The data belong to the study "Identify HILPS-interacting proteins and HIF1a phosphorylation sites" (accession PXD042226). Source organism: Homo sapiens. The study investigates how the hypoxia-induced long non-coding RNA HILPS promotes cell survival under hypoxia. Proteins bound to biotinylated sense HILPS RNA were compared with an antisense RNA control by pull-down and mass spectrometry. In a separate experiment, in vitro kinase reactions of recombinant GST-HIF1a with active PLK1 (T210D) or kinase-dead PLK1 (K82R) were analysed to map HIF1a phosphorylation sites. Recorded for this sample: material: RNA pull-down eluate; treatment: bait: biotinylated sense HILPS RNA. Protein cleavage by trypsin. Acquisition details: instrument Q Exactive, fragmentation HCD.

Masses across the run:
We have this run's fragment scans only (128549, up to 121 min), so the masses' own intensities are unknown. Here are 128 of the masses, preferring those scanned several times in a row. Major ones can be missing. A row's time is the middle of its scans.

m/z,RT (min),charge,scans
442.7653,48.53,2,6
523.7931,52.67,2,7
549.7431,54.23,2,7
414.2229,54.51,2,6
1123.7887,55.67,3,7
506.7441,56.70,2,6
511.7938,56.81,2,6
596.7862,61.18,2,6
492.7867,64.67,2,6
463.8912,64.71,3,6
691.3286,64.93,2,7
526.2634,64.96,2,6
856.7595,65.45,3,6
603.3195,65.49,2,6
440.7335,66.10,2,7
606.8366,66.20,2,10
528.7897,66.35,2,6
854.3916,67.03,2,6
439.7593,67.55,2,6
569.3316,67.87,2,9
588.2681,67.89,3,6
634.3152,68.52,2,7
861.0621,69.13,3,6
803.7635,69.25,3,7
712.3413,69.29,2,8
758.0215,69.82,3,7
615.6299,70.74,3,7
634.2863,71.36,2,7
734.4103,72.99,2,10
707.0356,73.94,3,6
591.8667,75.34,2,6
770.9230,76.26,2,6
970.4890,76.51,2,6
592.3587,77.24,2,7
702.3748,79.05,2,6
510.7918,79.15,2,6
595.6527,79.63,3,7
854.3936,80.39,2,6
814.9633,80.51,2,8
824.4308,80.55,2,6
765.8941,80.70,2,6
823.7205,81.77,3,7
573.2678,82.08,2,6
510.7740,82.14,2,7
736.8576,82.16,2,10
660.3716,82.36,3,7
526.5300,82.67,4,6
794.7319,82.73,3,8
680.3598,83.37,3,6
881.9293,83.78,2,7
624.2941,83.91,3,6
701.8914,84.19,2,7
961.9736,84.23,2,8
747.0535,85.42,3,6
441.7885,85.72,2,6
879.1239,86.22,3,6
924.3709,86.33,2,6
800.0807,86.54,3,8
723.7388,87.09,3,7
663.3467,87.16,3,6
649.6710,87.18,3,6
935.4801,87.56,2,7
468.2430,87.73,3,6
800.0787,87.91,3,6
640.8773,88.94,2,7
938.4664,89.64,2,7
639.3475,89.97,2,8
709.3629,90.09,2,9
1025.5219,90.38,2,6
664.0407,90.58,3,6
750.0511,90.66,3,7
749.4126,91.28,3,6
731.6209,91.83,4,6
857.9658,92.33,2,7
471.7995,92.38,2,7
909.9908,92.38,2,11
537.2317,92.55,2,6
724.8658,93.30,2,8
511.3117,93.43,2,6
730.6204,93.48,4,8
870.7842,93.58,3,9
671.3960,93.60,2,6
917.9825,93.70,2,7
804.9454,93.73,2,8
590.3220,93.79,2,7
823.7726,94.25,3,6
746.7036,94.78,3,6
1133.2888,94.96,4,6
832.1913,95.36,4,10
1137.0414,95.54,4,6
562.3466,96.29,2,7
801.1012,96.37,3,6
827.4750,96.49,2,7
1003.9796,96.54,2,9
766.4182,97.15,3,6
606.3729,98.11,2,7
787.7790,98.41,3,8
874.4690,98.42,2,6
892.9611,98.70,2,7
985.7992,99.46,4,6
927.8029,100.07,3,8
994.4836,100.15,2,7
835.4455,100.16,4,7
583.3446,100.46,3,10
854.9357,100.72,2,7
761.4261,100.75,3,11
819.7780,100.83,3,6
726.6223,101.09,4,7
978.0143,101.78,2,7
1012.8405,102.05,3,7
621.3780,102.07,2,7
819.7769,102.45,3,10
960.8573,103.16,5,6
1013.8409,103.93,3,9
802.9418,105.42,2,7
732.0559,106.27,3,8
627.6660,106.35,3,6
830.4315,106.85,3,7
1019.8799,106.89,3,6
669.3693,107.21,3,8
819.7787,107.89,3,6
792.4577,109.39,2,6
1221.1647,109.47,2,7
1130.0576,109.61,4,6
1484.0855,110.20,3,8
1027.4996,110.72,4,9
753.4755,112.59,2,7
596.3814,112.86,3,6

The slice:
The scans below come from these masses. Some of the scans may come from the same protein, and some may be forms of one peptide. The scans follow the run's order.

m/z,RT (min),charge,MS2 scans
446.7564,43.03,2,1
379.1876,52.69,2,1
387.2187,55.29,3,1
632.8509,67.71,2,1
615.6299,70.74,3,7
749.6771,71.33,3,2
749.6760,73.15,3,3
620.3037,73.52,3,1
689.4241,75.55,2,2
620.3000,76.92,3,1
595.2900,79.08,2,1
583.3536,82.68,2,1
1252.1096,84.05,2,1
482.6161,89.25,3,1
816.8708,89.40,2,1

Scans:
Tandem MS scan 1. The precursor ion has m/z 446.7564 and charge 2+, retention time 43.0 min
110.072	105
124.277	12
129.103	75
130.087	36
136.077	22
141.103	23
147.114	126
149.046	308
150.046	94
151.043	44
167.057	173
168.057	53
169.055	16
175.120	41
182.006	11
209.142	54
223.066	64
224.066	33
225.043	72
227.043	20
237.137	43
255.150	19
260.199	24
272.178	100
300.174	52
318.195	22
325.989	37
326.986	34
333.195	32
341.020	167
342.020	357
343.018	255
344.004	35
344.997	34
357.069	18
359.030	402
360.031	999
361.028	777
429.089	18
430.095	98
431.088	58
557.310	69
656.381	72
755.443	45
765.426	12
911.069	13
Peak assignments: 175.12 = y1 | 557.31 = y5 | 656.38 = y6 | 755.44 = y7 | 237.14 = b2 | 318.20 = b3-H2O | 209.14 = a2 | 110.07 = immonium H
Shortlist:
  HVVPGVER, 75%

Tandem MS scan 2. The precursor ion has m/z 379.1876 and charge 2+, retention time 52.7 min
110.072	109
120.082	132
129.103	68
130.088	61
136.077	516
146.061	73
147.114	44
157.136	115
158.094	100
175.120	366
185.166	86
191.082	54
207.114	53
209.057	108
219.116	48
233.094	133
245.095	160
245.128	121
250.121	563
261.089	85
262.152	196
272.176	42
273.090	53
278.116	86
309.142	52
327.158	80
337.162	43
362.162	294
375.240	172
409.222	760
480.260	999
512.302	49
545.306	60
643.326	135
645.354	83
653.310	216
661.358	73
Peak assignments: 175.12 = y1 | 409.22 = y3 | 480.26 = y4 | 643.33 = y5 | 278.12 = b3 | 158.09 = y1-NH3 | 250.12 = a3 | 136.08 = immonium Y
Shortlist:
  GGYAAYR, 95%

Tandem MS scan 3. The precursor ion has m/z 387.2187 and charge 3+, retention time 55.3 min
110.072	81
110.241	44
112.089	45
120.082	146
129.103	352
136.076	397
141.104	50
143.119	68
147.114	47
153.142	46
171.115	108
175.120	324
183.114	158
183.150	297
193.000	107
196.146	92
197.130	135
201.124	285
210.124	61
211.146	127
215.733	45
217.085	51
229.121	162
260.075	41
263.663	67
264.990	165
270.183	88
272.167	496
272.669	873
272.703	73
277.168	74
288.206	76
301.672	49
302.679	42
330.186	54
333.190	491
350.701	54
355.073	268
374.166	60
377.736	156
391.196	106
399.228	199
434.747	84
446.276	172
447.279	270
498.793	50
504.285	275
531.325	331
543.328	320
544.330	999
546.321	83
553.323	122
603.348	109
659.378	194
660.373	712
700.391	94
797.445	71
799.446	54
Peak assignments: 175.12 = y1 | 288.21 = y2 | 553.32 = y4 | 277.17 = y4^2+ | 700.39 = y5 | 350.70 = y5^2+ | 797.45 = y6 | 399.23 = y6^2+ | 434.75 = y7^2+ | 498.79 = y8^2+ | 110.07 = immonium H | 112.09 = immonium R-NH3 | 120.08 = immonium F | 136.08 = immonium Y
Shortlist:
  YKAPFHQLR, 99%

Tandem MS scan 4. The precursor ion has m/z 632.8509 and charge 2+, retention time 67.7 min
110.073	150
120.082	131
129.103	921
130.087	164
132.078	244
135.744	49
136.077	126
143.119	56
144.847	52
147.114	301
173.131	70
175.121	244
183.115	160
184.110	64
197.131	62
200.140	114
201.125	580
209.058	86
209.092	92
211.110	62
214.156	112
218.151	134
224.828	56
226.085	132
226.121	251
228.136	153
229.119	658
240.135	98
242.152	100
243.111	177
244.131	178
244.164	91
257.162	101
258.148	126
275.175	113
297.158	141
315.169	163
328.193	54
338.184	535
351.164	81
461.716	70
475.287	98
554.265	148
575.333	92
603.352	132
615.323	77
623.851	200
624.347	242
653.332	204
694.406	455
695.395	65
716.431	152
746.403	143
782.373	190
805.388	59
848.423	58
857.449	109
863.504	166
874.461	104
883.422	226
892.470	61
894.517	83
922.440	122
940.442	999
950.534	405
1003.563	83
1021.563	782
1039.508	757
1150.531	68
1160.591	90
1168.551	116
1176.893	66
Peak assignments: 147.11 = y1 | 275.18 = y2 | 475.29 = y4 | 603.35 = y5 | 716.43 = y6 | 863.50 = y7 | 950.53 = y8 | 1021.56 = y9 | 575.33 = y10^2+ | 244.13 = b2 | 315.17 = b3 | 129.10 = y1-H2O | 130.09 = y1-NH3 | 257.16 = y2-H2O | 258.15 = y2-NH3 | 1003.56 = y9-H2O | 226.12 = b2-H2O | 297.16 = b3-H2O | 623.85 = p-H2O^2+ | 624.35 = p-NH3^2+ | 120.08 = immonium F
Shortlist:
  DKASFLQTVQK, 99%

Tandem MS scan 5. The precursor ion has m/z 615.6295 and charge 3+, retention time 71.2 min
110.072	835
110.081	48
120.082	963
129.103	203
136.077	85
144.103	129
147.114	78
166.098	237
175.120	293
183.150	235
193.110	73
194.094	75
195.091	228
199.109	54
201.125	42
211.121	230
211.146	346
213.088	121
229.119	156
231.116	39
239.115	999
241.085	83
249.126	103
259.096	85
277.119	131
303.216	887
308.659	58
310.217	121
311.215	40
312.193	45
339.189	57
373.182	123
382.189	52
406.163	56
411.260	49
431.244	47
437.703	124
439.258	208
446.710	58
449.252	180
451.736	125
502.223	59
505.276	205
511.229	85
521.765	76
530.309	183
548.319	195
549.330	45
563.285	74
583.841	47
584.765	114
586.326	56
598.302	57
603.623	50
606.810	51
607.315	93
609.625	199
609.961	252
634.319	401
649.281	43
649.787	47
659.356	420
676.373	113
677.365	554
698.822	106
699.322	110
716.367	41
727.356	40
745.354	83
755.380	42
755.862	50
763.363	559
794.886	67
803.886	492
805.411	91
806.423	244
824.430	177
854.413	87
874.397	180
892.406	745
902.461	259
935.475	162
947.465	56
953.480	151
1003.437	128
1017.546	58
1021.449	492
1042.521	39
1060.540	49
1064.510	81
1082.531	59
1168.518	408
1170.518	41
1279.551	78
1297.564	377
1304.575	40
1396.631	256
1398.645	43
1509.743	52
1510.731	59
Peak assignments: 175.12 = y1 | 303.22 = y2 | 505.28 = y4 | 634.32 = y5 | 763.36 = y6 | 382.19 = y6^2+ | 892.41 = y7 | 446.71 = y7^2+ | 1021.45 = y8 | 511.23 = y8^2+ | 1168.52 = y9 | 584.77 = y9^2+ | 1297.56 = y10 | 649.28 = y10^2+ | 1396.63 = y11 | 698.82 = y11^2+ | 803.89 = y13^2+ | 854.41 = y14^2+ | 239.12 = b2 | 449.25 = b4 | 548.32 = b5 | 677.37 = b6 | 339.19 = b6^2+ | 824.43 = b7 | 953.48 = b8 | 1082.53 = b9 | 308.66 = y5-H2O^2+ | 745.35 = y6-H2O | 373.18 = y6-H2O^2+ | 874.40 = y7-H2O | 437.70 = y7-H2O^2+ | 1003.44 = y8-H2O | 502.22 = y8-H2O^2+ | 1279.55 = y10-H2O | 794.89 = y13-H2O^2+ | 431.24 = b4-H2O | 530.31 = b5-H2O | 659.36 = b6-H2O | 806.42 = b7-H2O | 935.48 = b8-H2O | 1064.51 = b9-H2O | 211.12 = a2 | 609.63 = p-H2O^3+ | 609.96 = p-NH3^3+ | 183.15 = int PL-CO | 199.11 = int TP | 201.13 = int VE-CO | 211.15 = int PL | 229.12 = int VE | 241.09 = int EE-H2O | 249.13 = int EF-CO | 259.10 = int EE | 277.12 = int EF | 310.22 = int PLV | 312.19 = int TPL | 406.16 = int EFE | 411.26 = int TPLV | 439.26 = int PLVE | 586.33 = int PLVEF | 110.07 = immonium H | 120.08 = immonium F | 649.79 = y10^2+ isotope | 699.32 = y11^2+ isotope
Shortlist:
  HTPLVEFEEEESDKR, 99%

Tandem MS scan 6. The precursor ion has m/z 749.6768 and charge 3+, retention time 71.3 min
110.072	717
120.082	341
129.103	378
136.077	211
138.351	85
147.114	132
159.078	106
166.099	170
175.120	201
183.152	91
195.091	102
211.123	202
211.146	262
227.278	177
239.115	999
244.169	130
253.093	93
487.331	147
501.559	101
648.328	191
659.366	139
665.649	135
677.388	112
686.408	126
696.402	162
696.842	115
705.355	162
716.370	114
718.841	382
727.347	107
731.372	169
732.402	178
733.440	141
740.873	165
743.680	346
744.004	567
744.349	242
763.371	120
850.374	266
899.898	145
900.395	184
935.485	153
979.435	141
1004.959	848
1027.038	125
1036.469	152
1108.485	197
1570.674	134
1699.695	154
Peak assignments: 648.33 = y5 | 763.37 = y6 | 850.37 = y7 | 979.44 = y8 | 1108.49 = y9 | 1699.70 = y13 | 899.90 = y14^2+ | 1004.96 = y16^2+ | 239.12 = b2 | 716.37 = b6-H2O | 211.12 = a2 | 743.68 = p-H2O^3+ | 744.00 = p-NH3^3+ | 183.15 = int PL-CO | 211.15 = int PL | 110.07 = immonium H | 120.08 = immonium F | 900.40 = y14^2+ isotope
Shortlist:
  HTPLVE[+57.0215]FEEEESDKRESE, 35%
  HTPLVEFE[+57.0215]EEESDKRESE, 20%
  HTPLVEFEE[+57.0215]EESDKRESE, 20%

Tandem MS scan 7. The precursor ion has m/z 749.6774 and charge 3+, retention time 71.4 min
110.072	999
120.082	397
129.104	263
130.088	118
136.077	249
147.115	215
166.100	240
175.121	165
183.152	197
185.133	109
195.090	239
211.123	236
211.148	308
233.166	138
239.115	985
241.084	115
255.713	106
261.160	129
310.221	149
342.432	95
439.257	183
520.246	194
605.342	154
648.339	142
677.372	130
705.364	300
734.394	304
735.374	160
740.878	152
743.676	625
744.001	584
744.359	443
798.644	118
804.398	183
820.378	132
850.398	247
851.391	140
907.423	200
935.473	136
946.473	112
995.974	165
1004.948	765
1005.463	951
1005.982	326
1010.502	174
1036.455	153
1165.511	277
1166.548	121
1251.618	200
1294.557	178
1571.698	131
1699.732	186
Peak assignments: 520.25 = y4 | 648.34 = y5 | 820.38 = y6 | 907.42 = y7 | 1036.46 = y8 | 1165.51 = y9 | 1294.56 = y10 | 1699.73 = y13 | 1004.95 = y16^2+ | 239.12 = b2 | 677.37 = b6 | 995.97 = y16-H2O^2+ | 935.47 = b8-H2O | 211.12 = a2 | 743.68 = p-H2O^3+ | 744.00 = p-NH3^3+ | 183.15 = int PL-CO | 211.15 = int PL | 110.07 = immonium H | 120.08 = immonium F
Shortlist:
  HTPLVEFEEEESD[+57.0215]KRESE, 25%
  HTPLVEFEEEESDK[+57.0215]RESE, 25%
  HTPLVEFEEEE[+57.0215]SDKRESE, 10%
  HTPLVEFEEEESDKRE[+57.0215]SE, 5%

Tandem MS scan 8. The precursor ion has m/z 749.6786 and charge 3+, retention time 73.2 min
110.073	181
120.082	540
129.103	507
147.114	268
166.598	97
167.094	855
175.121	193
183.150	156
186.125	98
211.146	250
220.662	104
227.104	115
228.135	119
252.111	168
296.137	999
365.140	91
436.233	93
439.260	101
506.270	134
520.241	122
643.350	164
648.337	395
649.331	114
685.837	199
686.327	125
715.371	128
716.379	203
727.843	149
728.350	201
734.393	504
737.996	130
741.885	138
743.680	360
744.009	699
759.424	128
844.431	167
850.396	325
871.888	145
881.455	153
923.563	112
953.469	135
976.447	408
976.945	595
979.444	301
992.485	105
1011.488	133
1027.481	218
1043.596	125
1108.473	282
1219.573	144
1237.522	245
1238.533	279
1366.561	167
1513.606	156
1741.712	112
Peak assignments: 520.24 = y4 | 648.34 = y5 | 850.40 = y7 | 979.44 = y8 | 1108.47 = y9 | 1237.52 = y10 | 1366.56 = y11 | 1513.61 = y12 | 1741.71 = y14 | 976.45 = y16^2+ | 296.14 = b2 | 506.27 = b4 | 734.39 = b6 | 881.46 = b7 | 252.11 = y4-NH3^2+ | 716.38 = b6-H2O | 992.49 = b8-H2O | 167.09 = a1 | 743.68 = p-H2O^3+ | 744.01 = p-NH3^3+ | 183.15 = int PL-CO | 211.15 = int PL | 439.26 = int PLVE | 715.37 = int PLVEFE | 110.07 = immonium H | 120.08 = immonium F | 976.95 = y16^2+ isotope | 1238.53 = y10 isotope
Shortlist:
  H[+57.0215]TPLVEFEEEESDKRESE, 60%
  [+57.0215]-HTPLVEFEEEESDKRESE, 10%

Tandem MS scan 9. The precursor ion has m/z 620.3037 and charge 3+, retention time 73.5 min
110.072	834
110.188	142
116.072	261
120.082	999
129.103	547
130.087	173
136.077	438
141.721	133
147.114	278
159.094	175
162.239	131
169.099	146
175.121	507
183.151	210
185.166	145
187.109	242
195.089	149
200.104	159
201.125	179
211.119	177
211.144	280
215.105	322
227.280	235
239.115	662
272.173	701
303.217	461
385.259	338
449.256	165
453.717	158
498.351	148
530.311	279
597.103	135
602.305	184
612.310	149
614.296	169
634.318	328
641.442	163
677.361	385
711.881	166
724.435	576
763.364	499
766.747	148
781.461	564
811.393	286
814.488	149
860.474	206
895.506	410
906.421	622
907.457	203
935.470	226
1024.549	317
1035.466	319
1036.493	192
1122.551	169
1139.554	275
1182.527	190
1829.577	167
Against scan 5, this peptide measures about 14.02 Da heavier. Recurring here: that scan's b2, b4, b6, y1, y2, y5 and y6. Shifted by that mass, divided by the ion's charge: scan 5's y7 to 906.42, y7^2+ to 453.72, y8 to 1035.47, y9 to 1182.53.
Peak assignments: 175.12 = y1 | 303.22 = y2 | 634.32 = y5 | 763.36 = y6 | 906.42 = y7 | 453.72 = y7^2+ | 1035.47 = y8 | 1182.53 = y9 | 239.12 = b2 | 449.26 = b4 | 677.36 = b6 | 530.31 = b5-H2O | 935.47 = b8-H2O | 211.12 = a2 | 614.30 = p-H2O^3+ | 183.15 = int PL-CO | 211.14 = int PL | 110.07 = immonium H | 120.08 = immonium F
Shortlist:
  HTPLVEFEE[+14.0157]EESDKR, 90%

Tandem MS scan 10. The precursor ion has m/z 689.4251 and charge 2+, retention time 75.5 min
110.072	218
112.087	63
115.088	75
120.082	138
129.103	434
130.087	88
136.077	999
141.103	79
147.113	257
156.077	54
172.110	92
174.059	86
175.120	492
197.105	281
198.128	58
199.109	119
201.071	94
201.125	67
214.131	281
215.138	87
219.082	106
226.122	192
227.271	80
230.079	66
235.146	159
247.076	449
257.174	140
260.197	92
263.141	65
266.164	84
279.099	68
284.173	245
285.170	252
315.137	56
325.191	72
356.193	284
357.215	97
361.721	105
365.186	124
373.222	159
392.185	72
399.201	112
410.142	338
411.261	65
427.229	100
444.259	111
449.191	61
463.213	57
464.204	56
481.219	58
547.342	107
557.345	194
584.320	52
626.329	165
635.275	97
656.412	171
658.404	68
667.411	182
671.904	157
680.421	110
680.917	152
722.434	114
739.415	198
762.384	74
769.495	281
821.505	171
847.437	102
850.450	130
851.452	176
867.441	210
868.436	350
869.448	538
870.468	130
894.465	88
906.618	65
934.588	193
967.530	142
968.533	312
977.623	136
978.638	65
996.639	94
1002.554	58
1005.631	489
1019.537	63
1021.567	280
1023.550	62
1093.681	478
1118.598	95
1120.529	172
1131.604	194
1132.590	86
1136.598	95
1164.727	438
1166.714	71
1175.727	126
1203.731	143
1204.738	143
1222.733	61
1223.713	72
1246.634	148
Peak assignments: 175.12 = y1 | 373.22 = y3 | 444.26 = y4 | 557.35 = y5 | 656.41 = y6 | 769.50 = y7 | 996.64 = y9 | 1093.68 = y10 | 547.34 = y10^2+ | 1164.73 = y11 | 214.13 = b2 | 285.17 = b3 | 722.43 = b7 | 361.72 = b7^2+ | 821.51 = b8 | 411.26 = b8^2+ | 934.59 = b9 | 1005.63 = b10 | 1203.73 = b12 | 356.19 = y3-NH3 | 427.23 = y4-NH3 | 197.11 = b2-NH3 | 257.17 = a3 | 1175.73 = a12 | 680.42 = p-H2O^2+ | 680.92 = p-NH3^2+ | 325.19 = int PQV | 112.09 = immonium R-NH3 | 1204.74 = b12 isotope
Shortlist:
  GRAPQVLVLAPTR, 99%

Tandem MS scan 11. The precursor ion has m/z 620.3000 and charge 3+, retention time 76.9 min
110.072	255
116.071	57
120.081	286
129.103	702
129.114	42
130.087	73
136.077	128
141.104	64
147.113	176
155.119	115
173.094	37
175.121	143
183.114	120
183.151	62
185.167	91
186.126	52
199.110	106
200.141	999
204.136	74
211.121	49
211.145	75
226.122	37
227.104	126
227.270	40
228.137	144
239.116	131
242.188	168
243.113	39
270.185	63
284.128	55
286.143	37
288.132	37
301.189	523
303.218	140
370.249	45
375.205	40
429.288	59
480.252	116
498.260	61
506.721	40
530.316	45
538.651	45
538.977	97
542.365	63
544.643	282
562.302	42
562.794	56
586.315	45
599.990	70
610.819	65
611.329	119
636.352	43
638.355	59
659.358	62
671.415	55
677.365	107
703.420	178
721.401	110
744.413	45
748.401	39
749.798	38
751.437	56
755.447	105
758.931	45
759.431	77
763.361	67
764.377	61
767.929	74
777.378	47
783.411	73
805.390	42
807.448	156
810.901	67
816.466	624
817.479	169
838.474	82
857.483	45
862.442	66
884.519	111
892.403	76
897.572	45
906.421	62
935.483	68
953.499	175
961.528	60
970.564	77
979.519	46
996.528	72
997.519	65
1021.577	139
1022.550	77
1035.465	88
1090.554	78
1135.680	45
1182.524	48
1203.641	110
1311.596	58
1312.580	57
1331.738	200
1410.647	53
Peak assignments: 175.12 = y1 | 303.22 = y2 | 777.38 = y6 | 906.42 = y7 | 1035.47 = y8 | 1182.52 = y9 | 1311.60 = y10 | 1410.65 = y11 | 810.90 = y13^2+ | 239.12 = b2 | 677.37 = b6 | 530.32 = b5-H2O | 659.36 = b6-H2O | 935.48 = b8-H2O | 211.12 = a2 | 110.07 = immonium H | 120.08 = immonium F | 129.11 = immonium R
Shortlist:
  HTPLVEFEEE[+14.0157]ESDKR, 20%
  HTPLVEFEEEE[+14.0157]SDKR, 20%
  HTPLVEFEE[+14.0157]EESDKR, 20%
  HTPLVEFE[+14.0157]EEESDKR, 10%

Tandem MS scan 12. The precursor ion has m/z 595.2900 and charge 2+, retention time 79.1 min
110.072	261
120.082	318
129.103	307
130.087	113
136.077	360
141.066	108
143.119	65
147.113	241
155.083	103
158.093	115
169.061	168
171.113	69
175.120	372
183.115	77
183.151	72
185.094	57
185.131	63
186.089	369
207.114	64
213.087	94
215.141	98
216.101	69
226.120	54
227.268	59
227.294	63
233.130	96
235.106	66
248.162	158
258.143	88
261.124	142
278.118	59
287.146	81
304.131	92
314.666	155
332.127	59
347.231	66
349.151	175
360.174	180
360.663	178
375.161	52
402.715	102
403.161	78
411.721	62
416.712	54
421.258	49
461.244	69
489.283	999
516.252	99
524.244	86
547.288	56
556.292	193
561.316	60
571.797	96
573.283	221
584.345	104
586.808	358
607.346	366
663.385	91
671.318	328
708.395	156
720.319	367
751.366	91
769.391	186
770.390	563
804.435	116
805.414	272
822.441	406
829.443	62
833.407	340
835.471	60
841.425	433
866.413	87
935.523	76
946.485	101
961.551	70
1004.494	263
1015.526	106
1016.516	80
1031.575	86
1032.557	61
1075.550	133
Peak assignments: 175.12 = y1 | 556.29 = y4 | 671.32 = y5 | 770.39 = y6 | 841.43 = y7 | 1004.49 = y8 | 186.09 = b2 | 349.15 = b3 | 169.06 = b2-NH3 | 332.13 = b3-NH3 | 403.16 = b4-NH3 | 158.09 = a2 | 120.08 = immonium F | 136.08 = immonium Y
Shortlist:
  ANYAVDAYFR, 99%
Apparently also in the isolation window: QGPLHGM[+15.9949]LINTPYVTK [z=3] - 147.11 = y1 | 248.16 = y2 | 347.23 = y3 | 607.35 = y5 | 708.40 = y6 | 822.44 = y7 | 935.52 = y8

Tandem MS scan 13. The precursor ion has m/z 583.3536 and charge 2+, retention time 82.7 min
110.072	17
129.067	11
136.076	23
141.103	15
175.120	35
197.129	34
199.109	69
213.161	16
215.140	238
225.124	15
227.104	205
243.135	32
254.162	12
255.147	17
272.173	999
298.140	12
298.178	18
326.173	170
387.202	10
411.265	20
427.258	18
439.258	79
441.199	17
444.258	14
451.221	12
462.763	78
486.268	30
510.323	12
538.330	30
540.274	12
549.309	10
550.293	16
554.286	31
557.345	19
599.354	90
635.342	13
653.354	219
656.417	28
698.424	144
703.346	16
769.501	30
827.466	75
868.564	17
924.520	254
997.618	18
Against scan 10, this peptide measures about 212.14 Da lighter. Shared peaks include scan 10's y1, y4, y5, y6 and y7.
Peak assignments: 175.12 = y1 | 444.26 = y4 | 557.35 = y5 | 656.42 = y6 | 769.50 = y7 | 868.56 = y8 | 997.62 = y9 | 298.14 = b3 | 141.10 = a2
Shortlist:
  APQ[+0.9840]VLVLAPTR, 85%

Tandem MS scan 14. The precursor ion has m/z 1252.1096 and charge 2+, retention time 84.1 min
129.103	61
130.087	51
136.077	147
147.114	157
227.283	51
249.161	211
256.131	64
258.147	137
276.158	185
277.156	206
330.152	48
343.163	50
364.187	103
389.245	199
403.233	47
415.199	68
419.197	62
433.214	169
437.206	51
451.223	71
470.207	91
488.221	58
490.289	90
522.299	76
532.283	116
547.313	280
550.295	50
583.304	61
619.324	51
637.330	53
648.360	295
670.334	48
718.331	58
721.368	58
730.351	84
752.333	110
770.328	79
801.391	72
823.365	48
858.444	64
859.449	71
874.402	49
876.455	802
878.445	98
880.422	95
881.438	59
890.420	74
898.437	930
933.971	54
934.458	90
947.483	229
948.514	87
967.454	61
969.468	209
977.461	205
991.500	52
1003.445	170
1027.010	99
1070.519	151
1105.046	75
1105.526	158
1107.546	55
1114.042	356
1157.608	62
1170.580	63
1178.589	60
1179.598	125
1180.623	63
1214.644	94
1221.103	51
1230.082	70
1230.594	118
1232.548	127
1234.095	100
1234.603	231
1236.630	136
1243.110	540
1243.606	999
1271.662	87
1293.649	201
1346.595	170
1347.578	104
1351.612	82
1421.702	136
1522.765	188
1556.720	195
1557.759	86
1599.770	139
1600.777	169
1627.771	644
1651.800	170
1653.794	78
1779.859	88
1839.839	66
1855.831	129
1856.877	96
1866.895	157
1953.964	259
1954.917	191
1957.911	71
Peak assignments: 147.11 = y1 | 276.16 = y2 | 389.25 = y3 | 490.29 = y4 | 547.31 = y5 | 648.36 = y6 | 876.46 = y8 | 947.48 = y9 | 1157.61 = y11 | 1214.64 = y12 | 1271.66 = y13 | 1651.80 = y16 | 1779.86 = y17 | 890.42 = y17^2+ | 1866.90 = y18 | 933.97 = y18^2+ | 1953.96 = y19 | 977.46 = y19^2+ | 1027.01 = y20^2+ | 1070.52 = y21^2+ | 1114.04 = y22^2+ | 1170.58 = y23^2+ | 277.16 = b2 | 364.19 = b3 | 451.22 = b4 | 550.30 = b5 | 637.33 = b6 | 1003.45 = b9 | 1232.55 = b11 | 1346.60 = b13 | 1556.72 = b15 | 1627.77 = b16 | 1855.83 = b18 | 129.10 = y1-H2O | 130.09 = y1-NH3 | 258.15 = y2-H2O | 858.44 = y8-H2O | 881.44 = y17-H2O^2+ | 1105.05 = y22-H2O^2+ | 1105.53 = y22-NH3^2+ | 433.21 = b4-H2O | 532.28 = b5-H2O | 619.32 = b6-H2O | 249.16 = a2 | 522.30 = a5 | 1599.77 = a16 | 1243.11 = p-H2O^2+ | 1243.61 = p-NH3^2+ | 330.15 = int PMT | 488.22 = int PMTGT | 136.08 = immonium Y | 1600.78 = a16 isotope
Shortlist:
  YLSSVSSQETQGGPLAPMTGTIEK + a sodium ion in place of a proton (+21.982 Da) (site open), 90%

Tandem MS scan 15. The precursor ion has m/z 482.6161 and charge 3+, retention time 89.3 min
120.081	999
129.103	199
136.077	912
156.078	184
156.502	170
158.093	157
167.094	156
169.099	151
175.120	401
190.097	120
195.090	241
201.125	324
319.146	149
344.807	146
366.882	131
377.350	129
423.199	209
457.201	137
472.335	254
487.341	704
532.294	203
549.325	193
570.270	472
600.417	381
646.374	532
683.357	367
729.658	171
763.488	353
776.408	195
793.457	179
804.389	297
Peak assignments: 487.34 = y4 | 600.42 = y5 | 763.49 = y6 | 195.09 = b2 | 423.20 = b4 | 570.27 = b5 | 683.36 = b6 | 129.10 = y1-H2O | 167.09 = a2 | 120.08 = immonium F | 136.08 = immonium Y
Shortlist:
  GHIDFIYLALRK, 99%

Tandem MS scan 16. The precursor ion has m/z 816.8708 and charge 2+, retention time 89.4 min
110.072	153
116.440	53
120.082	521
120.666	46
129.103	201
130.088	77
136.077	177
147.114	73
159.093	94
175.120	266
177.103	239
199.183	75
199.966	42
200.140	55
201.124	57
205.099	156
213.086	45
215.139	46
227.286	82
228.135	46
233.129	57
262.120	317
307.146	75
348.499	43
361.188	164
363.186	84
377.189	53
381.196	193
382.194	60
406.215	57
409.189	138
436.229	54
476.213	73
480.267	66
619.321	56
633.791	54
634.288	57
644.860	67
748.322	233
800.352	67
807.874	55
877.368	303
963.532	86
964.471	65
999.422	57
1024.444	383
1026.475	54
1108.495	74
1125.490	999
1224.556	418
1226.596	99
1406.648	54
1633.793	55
Peak assignments: 175.12 = y1 | 361.19 = y3 | 476.21 = y4 | 634.29 = y6 | 748.32 = y7 | 877.37 = y8 | 1024.44 = y9 | 1125.49 = y10 | 1224.56 = y11 | 205.10 = b2 | 262.12 = b3 | 409.19 = b4 | 177.10 = a2 | 381.20 = a4 | 807.87 = p-H2O^2+ | 201.12 = int VT | 120.08 = immonium F
Shortlist:
  GFGFVTFENSADADR, 99%

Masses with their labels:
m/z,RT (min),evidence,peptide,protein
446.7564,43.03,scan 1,HVVPGVER (uncertain),"HELZ2, if the peptide is right"
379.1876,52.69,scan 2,GGYAAYR,RBFOX1 (or a close relative)
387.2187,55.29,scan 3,YKAPFHQLR,SMARCA5 (or a close relative)
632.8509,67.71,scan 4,DKASFLQTVQK,ECSIT
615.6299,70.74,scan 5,HTPLVEFEEEESDKR,MCCC1
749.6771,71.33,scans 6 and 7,HTPLVE[+57.0215]FEEEESDKRESE (only a guess),"MCCC1, if the peptide is right"
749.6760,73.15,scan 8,H[+57.0215]TPLVEFEEEESDKRESE (uncertain),"MCCC1, if the peptide is right"
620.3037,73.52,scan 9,HTPLVEFEE[+14.0157]EESDKR,MCCC1
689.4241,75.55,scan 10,GRAPQVLVLAPTR,DDX21
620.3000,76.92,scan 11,HTPLVEFEEE[+14.0157]ESDKR (only a guess),"MCCC1, if the peptide is right"
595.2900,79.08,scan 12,ANYAVDAYFR,SMARCA5 (or a close relative)
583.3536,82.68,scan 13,APQ[+0.9840]VLVLAPTR,DDX21
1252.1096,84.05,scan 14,"YLSSVSSQETQGGPLAPMTGTIEK plus a sodium ion in place of a proton (+21.982 Da), site not determined",MCCC1
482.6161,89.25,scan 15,GHIDFIYLALRK,ECSIT
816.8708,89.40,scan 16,GFGFVTFENSADADR,RBFOX1 (or a close relative)

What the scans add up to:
- Scans 2 and 16: 2 peptides of RNA binding protein fox-1 homolog 1 (RBFOX1, Q9NWB1). These scans cover residues 157-171 and 311-317 of its 397 residues. Each could also come from a close relative.
- Scans 3 and 12: 2 peptides of SWI/SNF-related matrix-associated actin-dependent regulator of chromatin subfamily A member 5 (SMARCA5, O60264). These scans cover residues 740-749 and 928-936 of its 1052 residues. Each could also come from a close relative.
- Scans 4 and 15: 2 peptides of Evolutionarily conserved signaling intermediate in Toll pathway, mitochondrial (ECSIT, Q9BQ95). These scans cover residues 85-95 and 105-116 of its 431 residues.
- Scans 5, 9 and 14: 2 peptides of Methylcrotonoyl-CoA carboxylase subunit alpha, mitochondrial (MCCC1, Q96RQ3). These scans cover residues 636-659 and 708-722 of its 725 residues. Scans 6, 7, 8 and 11 may belong here too.
- Scans 10 and 13: 2 peptides of Nucleolar RNA helicase 2 (DDX21, Q9NR30). These scans cover residues 258-270 of its 783 residues.